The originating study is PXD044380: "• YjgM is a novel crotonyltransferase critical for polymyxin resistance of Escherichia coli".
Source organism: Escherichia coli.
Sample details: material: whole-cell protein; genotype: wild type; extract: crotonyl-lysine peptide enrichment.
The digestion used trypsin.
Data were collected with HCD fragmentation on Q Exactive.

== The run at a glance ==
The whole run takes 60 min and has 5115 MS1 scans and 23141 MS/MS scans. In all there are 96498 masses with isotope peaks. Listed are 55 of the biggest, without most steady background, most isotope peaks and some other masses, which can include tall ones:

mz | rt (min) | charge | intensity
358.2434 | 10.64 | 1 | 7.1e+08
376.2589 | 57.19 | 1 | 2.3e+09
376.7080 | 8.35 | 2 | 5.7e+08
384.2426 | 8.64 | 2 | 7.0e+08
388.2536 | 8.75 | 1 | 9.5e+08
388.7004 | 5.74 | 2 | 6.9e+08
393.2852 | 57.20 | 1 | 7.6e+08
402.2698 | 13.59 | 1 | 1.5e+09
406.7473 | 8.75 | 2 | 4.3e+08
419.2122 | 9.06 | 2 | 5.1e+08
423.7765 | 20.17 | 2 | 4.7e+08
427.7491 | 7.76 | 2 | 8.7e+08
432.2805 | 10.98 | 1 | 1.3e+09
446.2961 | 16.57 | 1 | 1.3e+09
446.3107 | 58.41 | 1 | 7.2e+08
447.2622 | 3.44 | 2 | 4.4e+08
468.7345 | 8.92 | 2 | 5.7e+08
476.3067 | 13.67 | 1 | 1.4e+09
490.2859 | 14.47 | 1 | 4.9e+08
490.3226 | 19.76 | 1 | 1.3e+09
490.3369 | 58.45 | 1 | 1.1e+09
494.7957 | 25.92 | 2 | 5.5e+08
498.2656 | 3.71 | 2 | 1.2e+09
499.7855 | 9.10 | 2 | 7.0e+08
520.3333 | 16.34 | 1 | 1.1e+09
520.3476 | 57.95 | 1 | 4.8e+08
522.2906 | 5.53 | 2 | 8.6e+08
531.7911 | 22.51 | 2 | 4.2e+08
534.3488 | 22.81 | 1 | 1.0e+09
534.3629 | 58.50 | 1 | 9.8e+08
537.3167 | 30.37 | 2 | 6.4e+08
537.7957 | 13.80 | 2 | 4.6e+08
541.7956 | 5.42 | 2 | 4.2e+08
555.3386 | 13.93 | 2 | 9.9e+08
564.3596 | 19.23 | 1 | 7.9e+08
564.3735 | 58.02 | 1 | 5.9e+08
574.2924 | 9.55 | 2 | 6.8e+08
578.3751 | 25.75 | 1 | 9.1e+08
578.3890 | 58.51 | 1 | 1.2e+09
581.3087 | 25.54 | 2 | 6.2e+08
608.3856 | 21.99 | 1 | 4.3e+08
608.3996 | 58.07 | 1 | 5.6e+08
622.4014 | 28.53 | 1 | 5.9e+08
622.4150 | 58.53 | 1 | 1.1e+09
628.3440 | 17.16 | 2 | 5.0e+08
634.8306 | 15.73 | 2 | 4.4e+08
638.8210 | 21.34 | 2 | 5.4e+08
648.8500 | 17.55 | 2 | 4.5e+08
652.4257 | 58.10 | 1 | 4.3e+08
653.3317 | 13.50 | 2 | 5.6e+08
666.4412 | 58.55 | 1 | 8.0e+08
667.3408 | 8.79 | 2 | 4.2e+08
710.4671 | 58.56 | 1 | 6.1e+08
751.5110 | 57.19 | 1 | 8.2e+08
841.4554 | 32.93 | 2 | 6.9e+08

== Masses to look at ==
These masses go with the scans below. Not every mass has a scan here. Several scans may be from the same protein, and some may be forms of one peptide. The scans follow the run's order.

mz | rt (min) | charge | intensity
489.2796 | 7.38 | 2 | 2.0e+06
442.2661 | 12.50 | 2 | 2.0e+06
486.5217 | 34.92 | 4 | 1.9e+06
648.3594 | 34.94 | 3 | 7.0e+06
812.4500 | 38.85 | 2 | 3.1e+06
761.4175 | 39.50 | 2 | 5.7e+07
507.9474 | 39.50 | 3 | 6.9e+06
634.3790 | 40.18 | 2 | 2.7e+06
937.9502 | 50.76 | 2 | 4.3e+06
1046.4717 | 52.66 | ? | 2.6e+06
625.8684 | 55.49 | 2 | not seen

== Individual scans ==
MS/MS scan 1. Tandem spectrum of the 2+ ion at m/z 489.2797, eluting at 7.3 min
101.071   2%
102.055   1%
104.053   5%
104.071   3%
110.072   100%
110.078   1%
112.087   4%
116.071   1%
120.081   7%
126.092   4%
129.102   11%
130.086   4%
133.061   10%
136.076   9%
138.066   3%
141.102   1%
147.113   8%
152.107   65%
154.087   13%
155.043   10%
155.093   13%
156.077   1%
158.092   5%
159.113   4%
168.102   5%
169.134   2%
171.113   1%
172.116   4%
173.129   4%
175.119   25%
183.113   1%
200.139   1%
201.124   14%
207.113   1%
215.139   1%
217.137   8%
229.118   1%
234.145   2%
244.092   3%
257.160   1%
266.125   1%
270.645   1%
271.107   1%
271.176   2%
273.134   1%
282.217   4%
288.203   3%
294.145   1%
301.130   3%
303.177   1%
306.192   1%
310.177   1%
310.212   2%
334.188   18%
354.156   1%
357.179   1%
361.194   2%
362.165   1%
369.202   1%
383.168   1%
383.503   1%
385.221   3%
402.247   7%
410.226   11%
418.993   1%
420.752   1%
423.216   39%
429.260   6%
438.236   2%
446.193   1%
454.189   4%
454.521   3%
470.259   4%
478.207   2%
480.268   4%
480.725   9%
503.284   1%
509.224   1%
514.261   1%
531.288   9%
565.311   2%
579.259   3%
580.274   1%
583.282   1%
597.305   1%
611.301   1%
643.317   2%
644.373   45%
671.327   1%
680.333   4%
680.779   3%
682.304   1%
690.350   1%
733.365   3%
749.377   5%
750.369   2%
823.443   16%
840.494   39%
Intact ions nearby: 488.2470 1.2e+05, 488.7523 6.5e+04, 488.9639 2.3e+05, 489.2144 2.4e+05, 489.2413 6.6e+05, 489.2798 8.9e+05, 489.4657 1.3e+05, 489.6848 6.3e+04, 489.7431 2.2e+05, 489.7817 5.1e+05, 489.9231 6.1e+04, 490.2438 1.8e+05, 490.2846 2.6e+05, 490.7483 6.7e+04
Proposed peptides:
  HK[+68.0262]LENLR: 0.90
Protein: Dual-action ribosomal maturation protein DarP (darP, P0A8X1)
Explained peaks:
  175.119 y1 +R
  288.203 y2 +L
  402.247 y3 +N
  531.288 y4 +E
  644.373 y5 +L
  840.494 y6 +K[+68.0262]
  420.752 y6^2+
  334.188 b2 +HK[+68.0262]
  690.350 b5 +LEN
  158.092 y1-NH3
  271.176 y2-NH3
  385.221 y3-NH3
  514.261 y4-NH3
  429.260 b3-H2O
  306.192 a2
  244.092 EN internal
  282.217 K[+68.0262]L-CO internal
  310.212 K[+68.0262]L internal
  357.179 LEN internal
  470.259 LENL internal
  102.055 imm. E
  110.072 imm. H
  112.087 imm. R-NH3

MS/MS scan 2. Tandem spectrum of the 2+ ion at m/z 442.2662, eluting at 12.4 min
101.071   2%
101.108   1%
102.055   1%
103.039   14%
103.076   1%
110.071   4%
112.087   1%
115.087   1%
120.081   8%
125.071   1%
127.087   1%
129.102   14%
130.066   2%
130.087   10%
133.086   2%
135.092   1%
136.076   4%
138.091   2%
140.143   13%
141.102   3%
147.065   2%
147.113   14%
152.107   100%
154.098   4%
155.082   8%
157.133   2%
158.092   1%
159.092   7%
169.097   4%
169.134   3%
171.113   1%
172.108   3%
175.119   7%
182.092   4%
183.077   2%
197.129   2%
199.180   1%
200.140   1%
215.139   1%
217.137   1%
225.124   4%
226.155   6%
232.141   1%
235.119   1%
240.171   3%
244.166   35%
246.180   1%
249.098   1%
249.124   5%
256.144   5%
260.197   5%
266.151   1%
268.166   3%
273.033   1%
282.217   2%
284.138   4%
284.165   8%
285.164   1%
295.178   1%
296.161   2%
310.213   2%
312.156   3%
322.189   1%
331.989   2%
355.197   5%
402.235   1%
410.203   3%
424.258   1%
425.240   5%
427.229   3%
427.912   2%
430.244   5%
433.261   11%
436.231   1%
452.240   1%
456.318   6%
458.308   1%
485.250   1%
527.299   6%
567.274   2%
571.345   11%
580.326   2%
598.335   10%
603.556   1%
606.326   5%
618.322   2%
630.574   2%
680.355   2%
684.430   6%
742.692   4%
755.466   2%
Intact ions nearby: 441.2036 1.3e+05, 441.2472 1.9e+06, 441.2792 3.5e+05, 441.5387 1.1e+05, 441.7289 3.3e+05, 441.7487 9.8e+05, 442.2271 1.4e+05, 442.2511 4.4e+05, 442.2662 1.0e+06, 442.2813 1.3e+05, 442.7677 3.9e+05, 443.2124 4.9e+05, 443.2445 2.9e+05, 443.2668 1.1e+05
Proposed peptides:
  QALDK[+68.0262]LK: 0.99
Protein: Dual-action ribosomal maturation protein DarP (darP, P0A8X1)
Explained peaks:
  147.113 y1 +K
  260.197 y2 +L
  456.318 y3 +K[+68.0262]
  571.345 y4 +D
  684.430 y5 +L
  755.466 y6 +A
  129.102 y1-H2O
  130.087 y1-NH3
  182.092 b2-H2O
  183.077 b2-NH3
  295.178 b3-H2O
  296.161 b3-NH3
  410.203 b4-H2O
  606.326 b5-H2O
  101.071 a1
  172.108 a2
  433.261 prec-H2O^2+
  101.108 imm. K

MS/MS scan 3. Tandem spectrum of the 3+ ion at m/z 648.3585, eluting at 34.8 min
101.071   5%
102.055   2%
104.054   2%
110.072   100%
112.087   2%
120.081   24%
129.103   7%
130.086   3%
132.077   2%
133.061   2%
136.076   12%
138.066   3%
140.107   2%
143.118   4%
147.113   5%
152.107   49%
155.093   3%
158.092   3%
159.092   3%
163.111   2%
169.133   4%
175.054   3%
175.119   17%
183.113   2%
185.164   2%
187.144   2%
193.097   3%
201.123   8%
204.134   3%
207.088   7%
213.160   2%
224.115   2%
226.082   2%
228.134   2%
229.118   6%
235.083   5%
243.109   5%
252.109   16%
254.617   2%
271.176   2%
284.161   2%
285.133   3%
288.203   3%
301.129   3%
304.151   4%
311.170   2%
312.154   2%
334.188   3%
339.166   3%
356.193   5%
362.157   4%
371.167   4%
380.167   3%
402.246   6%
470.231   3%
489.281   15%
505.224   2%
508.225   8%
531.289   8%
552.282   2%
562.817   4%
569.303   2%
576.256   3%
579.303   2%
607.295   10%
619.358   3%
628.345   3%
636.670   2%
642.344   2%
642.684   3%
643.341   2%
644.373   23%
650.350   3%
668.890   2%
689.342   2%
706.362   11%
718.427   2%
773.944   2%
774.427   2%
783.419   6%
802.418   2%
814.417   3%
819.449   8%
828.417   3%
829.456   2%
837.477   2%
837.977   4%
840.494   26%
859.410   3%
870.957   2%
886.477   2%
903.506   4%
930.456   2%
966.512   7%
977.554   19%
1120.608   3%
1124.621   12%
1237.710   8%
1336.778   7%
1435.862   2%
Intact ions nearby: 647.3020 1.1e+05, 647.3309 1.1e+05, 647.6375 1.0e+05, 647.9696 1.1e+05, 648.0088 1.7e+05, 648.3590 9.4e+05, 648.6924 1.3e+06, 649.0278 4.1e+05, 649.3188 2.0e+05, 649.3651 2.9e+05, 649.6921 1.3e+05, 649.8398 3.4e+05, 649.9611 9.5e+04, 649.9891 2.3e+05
Relative to scan 1, this peptide measures about 965.51 Da heavier. The peaks in common include that scan's y1, y2, y3, y4, y5 and y6. Shifted by that mass, divided by the ion's charge: that scan's y6^2+ to 903.506 (y14^2+ here).
Proposed peptides:
  HNQQVVLFHK[+68.0262]LENLR: 0.99
Protein: Dual-action ribosomal maturation protein DarP (darP, P0A8X1)
Explained peaks:
  175.119 y1 +R
  288.203 y2 +L
  402.246 y3 +N
  531.289 y4 +E
  644.373 y5 +L
  840.494 y6 +K[+68.0262]
  977.554 y7 +H
  489.281 y7^2+
  1124.621 y8 +F
  562.817 y8^2+
  1237.710 y9 +L
  619.358 y9^2+
  1336.778 y10 +V
  668.890 y10^2+
  718.427 y11^2+ +V
  903.506 y14^2+ +NQQ
  252.109 b2 +HN
  380.167 b3 +Q
  508.225 b4 +Q
  254.617 b4^2+
  607.295 b5 +V
  304.151 b5^2+
  706.362 b6 +V
  819.449 b7 +L
  966.512 b8 +F
  650.350 b10^2+ +HK[+68.0262]
  158.092 y1-NH3
  271.176 y2-NH3
  773.944 y12-NH3^2+
  837.477 y13-H2O^2+
  837.977 y13-NH3^2+
  235.083 b2-NH3
  362.157 b3-H2O
  689.342 b6-NH3
  802.418 b7-NH3
  224.115 a2
  579.303 a5
  642.684 prec-NH3^3+
  185.164 VL-CO internal
  213.160 VL internal
  228.134 QV internal
  243.109 NQ internal
  285.133 FH internal
  334.188 HK[+68.0262] internal
  356.193 QQV internal
  371.167 NQQ internal
  101.071 imm. Q
  102.055 imm. E
  110.072 imm. H
  112.087 imm. R-NH3
  120.081 imm. F

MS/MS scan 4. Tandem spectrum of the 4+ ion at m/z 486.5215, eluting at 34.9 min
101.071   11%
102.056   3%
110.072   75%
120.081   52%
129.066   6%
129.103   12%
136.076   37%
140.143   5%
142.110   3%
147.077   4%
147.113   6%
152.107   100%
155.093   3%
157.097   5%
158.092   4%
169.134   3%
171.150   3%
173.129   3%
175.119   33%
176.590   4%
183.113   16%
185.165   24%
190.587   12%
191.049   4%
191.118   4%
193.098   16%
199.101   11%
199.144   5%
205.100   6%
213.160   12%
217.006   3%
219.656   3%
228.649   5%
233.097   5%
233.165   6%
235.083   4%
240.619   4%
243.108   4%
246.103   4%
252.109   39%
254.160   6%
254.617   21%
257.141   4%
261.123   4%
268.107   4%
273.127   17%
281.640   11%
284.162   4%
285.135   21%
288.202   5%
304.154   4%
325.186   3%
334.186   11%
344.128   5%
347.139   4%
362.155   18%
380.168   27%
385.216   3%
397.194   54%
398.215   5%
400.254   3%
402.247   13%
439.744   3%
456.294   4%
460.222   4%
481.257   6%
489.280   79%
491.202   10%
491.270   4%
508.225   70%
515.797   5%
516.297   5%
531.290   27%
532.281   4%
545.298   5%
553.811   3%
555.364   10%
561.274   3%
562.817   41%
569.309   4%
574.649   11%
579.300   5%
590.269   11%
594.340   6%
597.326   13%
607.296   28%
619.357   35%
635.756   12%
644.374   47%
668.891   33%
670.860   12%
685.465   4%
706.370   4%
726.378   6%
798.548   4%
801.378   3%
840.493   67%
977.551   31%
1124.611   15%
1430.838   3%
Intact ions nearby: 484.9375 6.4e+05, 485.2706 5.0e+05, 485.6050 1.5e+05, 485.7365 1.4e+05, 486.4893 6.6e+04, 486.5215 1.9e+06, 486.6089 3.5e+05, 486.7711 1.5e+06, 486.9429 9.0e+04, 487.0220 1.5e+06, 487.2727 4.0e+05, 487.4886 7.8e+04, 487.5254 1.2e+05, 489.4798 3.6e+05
The same neutral mass as scan 3, at another charge and at about the same time. The peaks in common include scan 3's y5, y6, y7, y7^2+, y8, y8^2+, y9^2+ and y10^2+.
Proposed peptides:
  HNQQVVLFHK[+68.0262]LENLR: 0.99
Protein: Dual-action ribosomal maturation protein DarP (darP, P0A8X1)
Explained peaks:
  175.119 y1 +R
  288.202 y2 +L
  402.247 y3 +N
  531.290 y4 +E
  644.374 y5 +L
  840.493 y6 +K[+68.0262]
  977.551 y7 +H
  489.280 y7^2+
  1124.611 y8 +F
  562.817 y8^2+
  619.357 y9^2+ +L
  668.891 y10^2+ +V
  252.109 b2 +HN
  380.168 b3 +Q
  190.587 b3^2+
  508.225 b4 +Q
  254.617 b4^2+
  607.296 b5 +V
  304.154 b5^2+
  706.370 b6 +V
  158.092 y1-NH3
  385.216 y3-NH3
  257.141 y4-H2O^2+
  553.811 y8-H2O^2+
  235.083 b2-NH3
  362.155 b3-H2O
  491.202 b4-NH3
  246.103 b4-NH3^2+
  590.269 b5-NH3
  579.300 a5
  171.150 VV-CO internal
  185.165 VL-CO internal
  199.144 VV internal
  213.160 VL internal
  243.108 NQ internal
  285.135 FH internal
  334.186 HK[+68.0262] internal
  481.257 FHK[+68.0262] internal
  594.340 LFHK[+68.0262] internal
  101.071 imm. Q
  102.056 imm. E
  110.072 imm. H
  120.081 imm. F

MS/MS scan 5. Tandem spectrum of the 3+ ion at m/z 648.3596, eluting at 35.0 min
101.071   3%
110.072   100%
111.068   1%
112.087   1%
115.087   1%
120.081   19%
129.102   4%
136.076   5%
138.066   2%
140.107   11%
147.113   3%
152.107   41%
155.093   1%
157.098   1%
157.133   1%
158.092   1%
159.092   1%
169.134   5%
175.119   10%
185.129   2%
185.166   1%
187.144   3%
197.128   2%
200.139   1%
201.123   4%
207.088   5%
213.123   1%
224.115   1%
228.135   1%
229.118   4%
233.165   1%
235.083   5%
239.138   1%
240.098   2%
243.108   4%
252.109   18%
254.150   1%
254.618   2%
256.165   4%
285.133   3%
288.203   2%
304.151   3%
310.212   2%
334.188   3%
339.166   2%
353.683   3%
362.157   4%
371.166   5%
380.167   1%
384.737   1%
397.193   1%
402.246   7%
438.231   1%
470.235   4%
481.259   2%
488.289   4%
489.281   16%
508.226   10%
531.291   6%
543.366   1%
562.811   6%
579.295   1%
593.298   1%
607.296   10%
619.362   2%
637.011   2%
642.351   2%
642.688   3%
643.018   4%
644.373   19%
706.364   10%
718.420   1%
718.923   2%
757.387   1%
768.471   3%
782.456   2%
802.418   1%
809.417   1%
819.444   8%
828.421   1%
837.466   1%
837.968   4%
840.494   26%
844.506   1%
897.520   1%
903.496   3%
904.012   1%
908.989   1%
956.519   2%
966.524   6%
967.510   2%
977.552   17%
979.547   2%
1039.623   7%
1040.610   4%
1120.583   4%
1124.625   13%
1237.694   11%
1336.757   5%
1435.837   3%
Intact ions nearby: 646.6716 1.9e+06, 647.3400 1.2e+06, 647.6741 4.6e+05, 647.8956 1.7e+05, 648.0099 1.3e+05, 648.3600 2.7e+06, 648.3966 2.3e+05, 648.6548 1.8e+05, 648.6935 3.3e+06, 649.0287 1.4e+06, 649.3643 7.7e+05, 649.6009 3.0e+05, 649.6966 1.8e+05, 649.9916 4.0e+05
The same neutral mass as scan 4, at another charge and at about the same time. The peaks in common include that scan's y4, y5, y6, y7, y7^2+, y8, y8^2+ and y9^2+.
Proposed peptides:
  HNQQVVLFHK[+68.0262]LENLR: 0.99
Protein: Dual-action ribosomal maturation protein DarP (darP, P0A8X1)
Explained peaks:
  175.119 y1 +R
  288.203 y2 +L
  402.246 y3 +N
  531.291 y4 +E
  644.373 y5 +L
  840.494 y6 +K[+68.0262]
  977.552 y7 +H
  489.281 y7^2+
  1124.625 y8 +F
  562.811 y8^2+
  1237.694 y9 +L
  619.362 y9^2+
  1336.757 y10 +V
  1435.837 y11 +V
  718.420 y11^2+
  782.456 y12^2+ +Q
  903.496 y14^2+ +NQ
  252.109 b2 +HN
  380.167 b3 +Q
  508.226 b4 +Q
  254.618 b4^2+
  607.296 b5 +V
  304.151 b5^2+
  706.364 b6 +V
  353.683 b6^2+
  819.444 b7 +L
  966.524 b8 +F
  158.092 y1-NH3
  837.466 y13-H2O^2+
  837.968 y13-NH3^2+
  235.083 b2-NH3
  362.157 b3-H2O
  802.418 b7-NH3
  224.115 a2
  642.351 prec-H2O^3+
  642.688 prec-NH3^3+
  200.139 QV-CO internal
  228.135 QV internal
  243.108 NQ internal
  285.133 FH internal
  310.212 K[+68.0262]L internal
  334.188 HK[+68.0262] internal
  371.166 NQQ internal
  470.235 NQQV internal
  481.259 FHK[+68.0262] internal
  101.071 imm. Q
  110.072 imm. H
  112.087 imm. R-NH3
  120.081 imm. F
  643.018 prec-NH3^3+ 13C
  718.923 y11^2+ 13C

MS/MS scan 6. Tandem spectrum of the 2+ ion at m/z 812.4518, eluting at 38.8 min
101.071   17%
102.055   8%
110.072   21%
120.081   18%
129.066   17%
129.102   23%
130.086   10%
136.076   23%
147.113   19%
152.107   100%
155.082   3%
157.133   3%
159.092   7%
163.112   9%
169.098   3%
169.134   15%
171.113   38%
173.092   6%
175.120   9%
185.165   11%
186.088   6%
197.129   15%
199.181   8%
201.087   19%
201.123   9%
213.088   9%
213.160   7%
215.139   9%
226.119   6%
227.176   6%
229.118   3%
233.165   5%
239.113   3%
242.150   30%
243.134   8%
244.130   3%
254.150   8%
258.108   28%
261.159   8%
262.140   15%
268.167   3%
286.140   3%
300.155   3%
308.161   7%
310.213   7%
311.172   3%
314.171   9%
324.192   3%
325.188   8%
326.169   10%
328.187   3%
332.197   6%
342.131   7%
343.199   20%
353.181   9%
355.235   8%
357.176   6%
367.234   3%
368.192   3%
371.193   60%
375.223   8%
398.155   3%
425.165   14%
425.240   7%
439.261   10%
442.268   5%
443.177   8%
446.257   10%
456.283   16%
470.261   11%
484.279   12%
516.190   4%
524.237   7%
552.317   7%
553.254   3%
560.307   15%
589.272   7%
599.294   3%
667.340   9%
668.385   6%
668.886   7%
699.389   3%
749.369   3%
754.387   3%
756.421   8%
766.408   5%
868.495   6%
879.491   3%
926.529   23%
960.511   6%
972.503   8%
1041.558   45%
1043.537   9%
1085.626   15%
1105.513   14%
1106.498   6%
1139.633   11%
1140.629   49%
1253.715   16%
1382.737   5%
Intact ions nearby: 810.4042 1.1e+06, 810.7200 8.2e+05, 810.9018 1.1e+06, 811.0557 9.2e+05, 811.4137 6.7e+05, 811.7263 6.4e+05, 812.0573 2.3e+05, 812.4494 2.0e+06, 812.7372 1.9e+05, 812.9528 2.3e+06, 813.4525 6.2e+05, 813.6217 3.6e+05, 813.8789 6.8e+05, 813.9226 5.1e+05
Proposed peptides:
  LGAEIVDLGK[+68.0262]NALDK: 0.99
Protein: Dual-action ribosomal maturation protein DarP (darP, P0A8X1)
Explained peaks:
  147.113 y1 +K
  262.140 y2 +D
  375.223 y3 +L
  446.257 y4 +A
  560.307 y5 +N
  756.421 y6 +K[+68.0262]
  926.529 y8 +LG
  1041.558 y9 +D
  1140.629 y10 +V
  1253.715 y11 +I
  1382.737 y12 +E
  171.113 b2 +LG
  242.150 b3 +A
  371.193 b4 +E
  484.279 b5 +I
  129.102 y1-H2O
  130.086 y1-NH3
  244.130 y2-H2O
  353.181 b4-H2O
  343.199 a4
  456.283 a5
  258.108 GAE internal
  286.140 DLG internal
  300.155 ALD internal
  314.171 AEI internal
  328.187 IVD internal
  367.234 LGK[+68.0262] internal
  368.192 GK[+68.0262]N internal
  102.055 imm. E

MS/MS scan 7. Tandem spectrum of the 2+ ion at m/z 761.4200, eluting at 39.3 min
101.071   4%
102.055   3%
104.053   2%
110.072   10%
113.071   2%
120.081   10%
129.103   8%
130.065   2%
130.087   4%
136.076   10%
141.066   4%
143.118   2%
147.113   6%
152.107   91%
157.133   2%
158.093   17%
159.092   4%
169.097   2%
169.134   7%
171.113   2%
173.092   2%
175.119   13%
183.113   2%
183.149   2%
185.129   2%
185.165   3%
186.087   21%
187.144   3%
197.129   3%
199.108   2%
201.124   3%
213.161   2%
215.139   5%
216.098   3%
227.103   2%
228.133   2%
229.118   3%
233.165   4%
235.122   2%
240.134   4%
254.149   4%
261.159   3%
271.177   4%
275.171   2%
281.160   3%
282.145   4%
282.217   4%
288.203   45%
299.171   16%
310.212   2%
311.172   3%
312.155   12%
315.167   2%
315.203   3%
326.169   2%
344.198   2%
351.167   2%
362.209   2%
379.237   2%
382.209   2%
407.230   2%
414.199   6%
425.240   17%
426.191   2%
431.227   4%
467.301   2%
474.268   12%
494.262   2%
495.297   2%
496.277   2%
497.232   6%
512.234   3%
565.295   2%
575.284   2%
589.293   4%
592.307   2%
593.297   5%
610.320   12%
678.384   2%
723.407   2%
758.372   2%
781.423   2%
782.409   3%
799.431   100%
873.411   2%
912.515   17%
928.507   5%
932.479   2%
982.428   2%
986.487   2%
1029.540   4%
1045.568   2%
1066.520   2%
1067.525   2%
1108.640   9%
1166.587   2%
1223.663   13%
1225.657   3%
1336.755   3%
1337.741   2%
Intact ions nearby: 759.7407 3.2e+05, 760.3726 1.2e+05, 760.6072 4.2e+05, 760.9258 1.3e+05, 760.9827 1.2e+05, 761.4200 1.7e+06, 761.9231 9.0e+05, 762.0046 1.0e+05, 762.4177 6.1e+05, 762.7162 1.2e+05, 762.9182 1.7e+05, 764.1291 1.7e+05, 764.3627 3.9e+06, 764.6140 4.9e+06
Proposed peptides:
  NALDK[+68.0262]IPLDADLR: 0.99
Protein: Dual-action ribosomal maturation protein DarP (darP, P0A8X1)
Explained peaks:
  175.119 y1 +R
  288.203 y2 +L
  474.268 y4 +AD
  589.293 y5 +D
  799.431 y7 +PL
  912.515 y8 +I
  1108.640 y9 +K[+68.0262]
  1223.663 y10 +D
  1336.755 y11 +L
  186.087 b2 +NA
  299.171 b3 +L
  414.199 b4 +D
  610.320 b5 +K[+68.0262]
  723.407 b6 +I
  362.209 b6^2+
  781.423 y7-H2O
  782.409 y7-NH3
  281.160 b3-H2O
  282.145 b3-NH3
  592.307 b5-H2O
  593.297 b5-NH3
  158.093 a2
  271.177 a3
  157.133 AL-CO internal
  185.129 AL internal
  201.124 LD-CO internal
  229.118 LD internal
  282.217 K[+68.0262]I-CO internal
  310.212 K[+68.0262]I internal
  312.155 DK[+68.0262] internal
  326.169 PLD internal
  425.240 LDK[+68.0262] internal
  496.277 ALDK[+68.0262] internal
  512.234 PLDAD internal

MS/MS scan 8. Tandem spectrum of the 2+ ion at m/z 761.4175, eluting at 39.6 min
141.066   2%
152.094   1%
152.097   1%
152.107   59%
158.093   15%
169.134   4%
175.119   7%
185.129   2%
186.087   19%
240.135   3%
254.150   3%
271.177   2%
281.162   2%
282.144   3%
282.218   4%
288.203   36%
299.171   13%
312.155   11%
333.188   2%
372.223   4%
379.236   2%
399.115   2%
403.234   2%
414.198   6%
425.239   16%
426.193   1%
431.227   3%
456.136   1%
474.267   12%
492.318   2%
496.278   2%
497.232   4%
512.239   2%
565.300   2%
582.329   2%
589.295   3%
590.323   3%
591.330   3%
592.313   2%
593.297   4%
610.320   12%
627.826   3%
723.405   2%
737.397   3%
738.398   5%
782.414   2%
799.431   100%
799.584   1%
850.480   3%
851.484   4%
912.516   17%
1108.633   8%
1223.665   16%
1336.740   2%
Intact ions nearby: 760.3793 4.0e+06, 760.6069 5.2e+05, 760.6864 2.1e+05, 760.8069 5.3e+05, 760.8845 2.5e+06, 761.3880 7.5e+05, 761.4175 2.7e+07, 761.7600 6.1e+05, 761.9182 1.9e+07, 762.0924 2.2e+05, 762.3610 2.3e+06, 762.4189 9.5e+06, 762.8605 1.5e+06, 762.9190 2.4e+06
Same precursor as scan 7 and at about the same time. Shared peaks include scan 7's y2, y4, y5, y7, y8, y9, y10 and y11.
Proposed peptides:
  NALDK[+68.0262]IPLDADLR: 0.99
Protein: Dual-action ribosomal maturation protein DarP (darP, P0A8X1)
Explained peaks:
  175.119 y1 +R
  288.203 y2 +L
  403.234 y3 +D
  474.267 y4 +A
  589.295 y5 +D
  799.431 y7 +PL
  912.516 y8 +I
  1108.633 y9 +K[+68.0262]
  1223.665 y10 +D
  1336.740 y11 +L
  186.087 b2 +NA
  299.171 b3 +L
  414.198 b4 +D
  610.320 b5 +K[+68.0262]
  723.405 b6 +I
  281.162 b3-H2O
  282.144 b3-NH3
  592.313 b5-H2O
  593.297 b5-NH3
  158.093 a2
  271.177 a3
  582.329 a5
  185.129 AL internal
  312.155 DK[+68.0262] internal
  425.239 LDK[+68.0262] internal
  496.278 ALDK[+68.0262] internal
  512.239 PLDAD internal

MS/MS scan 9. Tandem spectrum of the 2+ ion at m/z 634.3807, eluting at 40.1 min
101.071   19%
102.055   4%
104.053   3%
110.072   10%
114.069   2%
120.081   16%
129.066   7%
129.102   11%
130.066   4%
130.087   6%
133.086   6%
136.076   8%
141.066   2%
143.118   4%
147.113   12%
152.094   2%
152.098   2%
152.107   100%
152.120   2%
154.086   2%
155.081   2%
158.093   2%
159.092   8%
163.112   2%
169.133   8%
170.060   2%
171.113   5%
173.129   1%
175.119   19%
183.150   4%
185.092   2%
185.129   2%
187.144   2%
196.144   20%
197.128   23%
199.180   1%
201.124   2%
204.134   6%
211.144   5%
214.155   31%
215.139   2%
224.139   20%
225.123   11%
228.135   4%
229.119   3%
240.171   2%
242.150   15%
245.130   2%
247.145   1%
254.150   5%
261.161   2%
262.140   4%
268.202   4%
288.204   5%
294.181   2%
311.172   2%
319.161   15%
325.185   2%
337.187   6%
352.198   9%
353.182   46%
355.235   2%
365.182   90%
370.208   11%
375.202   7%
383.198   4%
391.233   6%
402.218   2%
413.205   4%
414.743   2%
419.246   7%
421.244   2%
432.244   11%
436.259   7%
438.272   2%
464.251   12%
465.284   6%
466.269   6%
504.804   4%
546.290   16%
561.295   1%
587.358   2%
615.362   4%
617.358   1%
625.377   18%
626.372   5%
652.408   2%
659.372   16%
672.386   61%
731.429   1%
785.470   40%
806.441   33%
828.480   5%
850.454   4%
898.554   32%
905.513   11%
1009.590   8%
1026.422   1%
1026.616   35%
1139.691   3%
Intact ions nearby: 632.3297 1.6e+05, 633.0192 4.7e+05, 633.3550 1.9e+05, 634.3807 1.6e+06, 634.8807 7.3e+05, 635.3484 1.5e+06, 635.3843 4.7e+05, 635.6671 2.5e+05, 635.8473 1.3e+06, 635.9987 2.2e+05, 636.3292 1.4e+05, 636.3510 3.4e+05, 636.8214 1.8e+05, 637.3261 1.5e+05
Proposed peptides:
  QLQLIGK[+68.0262]MLR: 0.99
Protein: Dual-action ribosomal maturation protein DarP (darP, P0A8X1)
Explained peaks:
  175.119 y1 +R
  288.204 y2 +L
  419.246 y3 +M
  615.362 y4 +K[+68.0262]
  672.386 y5 +G
  785.470 y6 +I
  898.554 y7 +L
  1026.616 y8 +Q
  1139.691 y9 +L
  242.150 b2 +QL
  370.208 b3 +Q
  158.093 y1-NH3
  402.218 y3-NH3
  1009.590 y8-NH3
  224.139 b2-H2O
  225.123 b2-NH3
  352.198 b3-H2O
  353.182 b3-NH3
  465.284 b4-H2O
  466.269 b4-NH3
  101.071 a1
  214.155 a2
  625.377 prec-H2O^2+
  143.118 IG-CO internal
  171.113 IG internal
  245.130 ML internal
  254.150 GK[+68.0262] internal
  355.235 LQL internal
  104.053 imm. M

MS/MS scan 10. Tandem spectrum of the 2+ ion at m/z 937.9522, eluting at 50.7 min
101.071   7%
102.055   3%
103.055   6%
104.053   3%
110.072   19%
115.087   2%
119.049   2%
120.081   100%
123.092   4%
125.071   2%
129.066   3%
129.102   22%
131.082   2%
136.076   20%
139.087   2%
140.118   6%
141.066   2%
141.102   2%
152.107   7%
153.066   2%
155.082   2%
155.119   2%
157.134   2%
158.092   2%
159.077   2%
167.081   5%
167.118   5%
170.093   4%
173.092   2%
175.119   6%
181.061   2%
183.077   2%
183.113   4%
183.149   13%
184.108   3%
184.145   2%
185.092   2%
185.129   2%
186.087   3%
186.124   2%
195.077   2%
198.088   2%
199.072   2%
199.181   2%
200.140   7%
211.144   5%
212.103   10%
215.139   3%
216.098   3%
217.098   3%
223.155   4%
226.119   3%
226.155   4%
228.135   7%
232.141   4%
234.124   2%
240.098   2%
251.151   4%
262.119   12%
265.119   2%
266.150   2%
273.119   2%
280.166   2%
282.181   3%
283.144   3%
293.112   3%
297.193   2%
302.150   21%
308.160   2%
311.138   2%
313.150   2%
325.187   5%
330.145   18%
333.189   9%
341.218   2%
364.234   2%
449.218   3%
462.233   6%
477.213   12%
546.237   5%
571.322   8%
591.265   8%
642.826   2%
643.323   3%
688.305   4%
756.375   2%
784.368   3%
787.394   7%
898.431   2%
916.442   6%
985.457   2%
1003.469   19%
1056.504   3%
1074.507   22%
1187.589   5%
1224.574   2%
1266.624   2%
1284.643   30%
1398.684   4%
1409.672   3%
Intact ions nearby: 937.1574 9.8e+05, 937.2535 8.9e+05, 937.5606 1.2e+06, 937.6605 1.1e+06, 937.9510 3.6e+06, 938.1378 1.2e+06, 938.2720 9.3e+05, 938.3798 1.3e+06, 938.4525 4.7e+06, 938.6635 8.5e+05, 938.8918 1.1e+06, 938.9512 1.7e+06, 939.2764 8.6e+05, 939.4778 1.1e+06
Proposed peptides: unknown

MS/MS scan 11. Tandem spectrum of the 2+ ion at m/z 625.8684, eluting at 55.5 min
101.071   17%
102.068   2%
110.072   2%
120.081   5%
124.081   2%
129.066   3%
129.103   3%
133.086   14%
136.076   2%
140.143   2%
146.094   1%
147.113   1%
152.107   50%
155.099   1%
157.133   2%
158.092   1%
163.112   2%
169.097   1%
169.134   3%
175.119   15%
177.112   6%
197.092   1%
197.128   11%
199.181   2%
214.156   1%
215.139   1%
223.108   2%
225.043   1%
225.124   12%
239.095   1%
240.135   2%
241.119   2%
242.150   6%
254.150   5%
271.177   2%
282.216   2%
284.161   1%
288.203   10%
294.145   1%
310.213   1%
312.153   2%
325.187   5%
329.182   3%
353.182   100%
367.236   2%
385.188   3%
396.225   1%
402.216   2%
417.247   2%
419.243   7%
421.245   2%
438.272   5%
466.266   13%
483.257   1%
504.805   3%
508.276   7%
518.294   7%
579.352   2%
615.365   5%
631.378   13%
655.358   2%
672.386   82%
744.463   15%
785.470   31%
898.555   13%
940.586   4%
Relative to scan 9, this peptide measures about 17.02 Da lighter. Recurring here: scan 9's y1, y2, y3, y4, y5, y6 and y7. Shifted by that mass: scan 9's b2 to 225.124, b3 to 353.182.
Proposed peptides:
  [-17.0265]-QLQLIGK[+68.0262]MLR: 0.99
Protein: Dual-action ribosomal maturation protein DarP (darP, P0A8X1)
Explained peaks:
  175.119 y1 +R
  288.203 y2 +L
  419.243 y3 +M
  615.365 y4 +K[+68.0262]
  672.386 y5 +G
  785.470 y6 +I
  898.555 y7 +L
  225.124 b2 +[-17.0265]-QL
  353.182 b3 +Q
  466.266 b4 +L
  579.352 b5 +I
  158.092 y1-NH3
  271.177 y2-NH3
  402.216 y3-NH3
  655.358 y5-NH3
  197.128 a2
  325.187 a3
  438.272 a4
  214.156 LQ-CO internal
  242.150 LQ internal
  254.150 GK[+68.0262] internal
  367.236 IGK[+68.0262] internal
  385.188 GK[+68.0262]M internal
  101.071 imm. Q

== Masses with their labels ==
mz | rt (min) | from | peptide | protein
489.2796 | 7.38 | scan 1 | HK[+68.0262]LENLR | darP
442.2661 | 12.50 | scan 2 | QALDK[+68.0262]LK | darP
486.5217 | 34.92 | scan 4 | HNQQVVLFHK[+68.0262]LENLR | darP
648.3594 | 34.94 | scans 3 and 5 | HNQQVVLFHK[+68.0262]LENLR | darP
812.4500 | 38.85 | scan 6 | LGAEIVDLGK[+68.0262]NALDK | darP
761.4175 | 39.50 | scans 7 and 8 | NALDK[+68.0262]IPLDADLR | darP
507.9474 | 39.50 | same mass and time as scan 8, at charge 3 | NALDK[+68.0262]IPLDADLR | darP
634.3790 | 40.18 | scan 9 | QLQLIGK[+68.0262]MLR | darP
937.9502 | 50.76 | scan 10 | unlabelled | -
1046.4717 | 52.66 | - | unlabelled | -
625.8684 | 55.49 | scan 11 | [-17.0265]-QLQLIGK[+68.0262]MLR | darP

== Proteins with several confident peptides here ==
- Scans 1, 2, 3, 4, 5, 6, 7, 8, 9 and 11: 6 peptides of Dual-action ribosomal maturation protein DarP (darP, P0A8X1). These scans cover residues 42-64, 81-90, 99-105 and 108-122 of its 183 residues.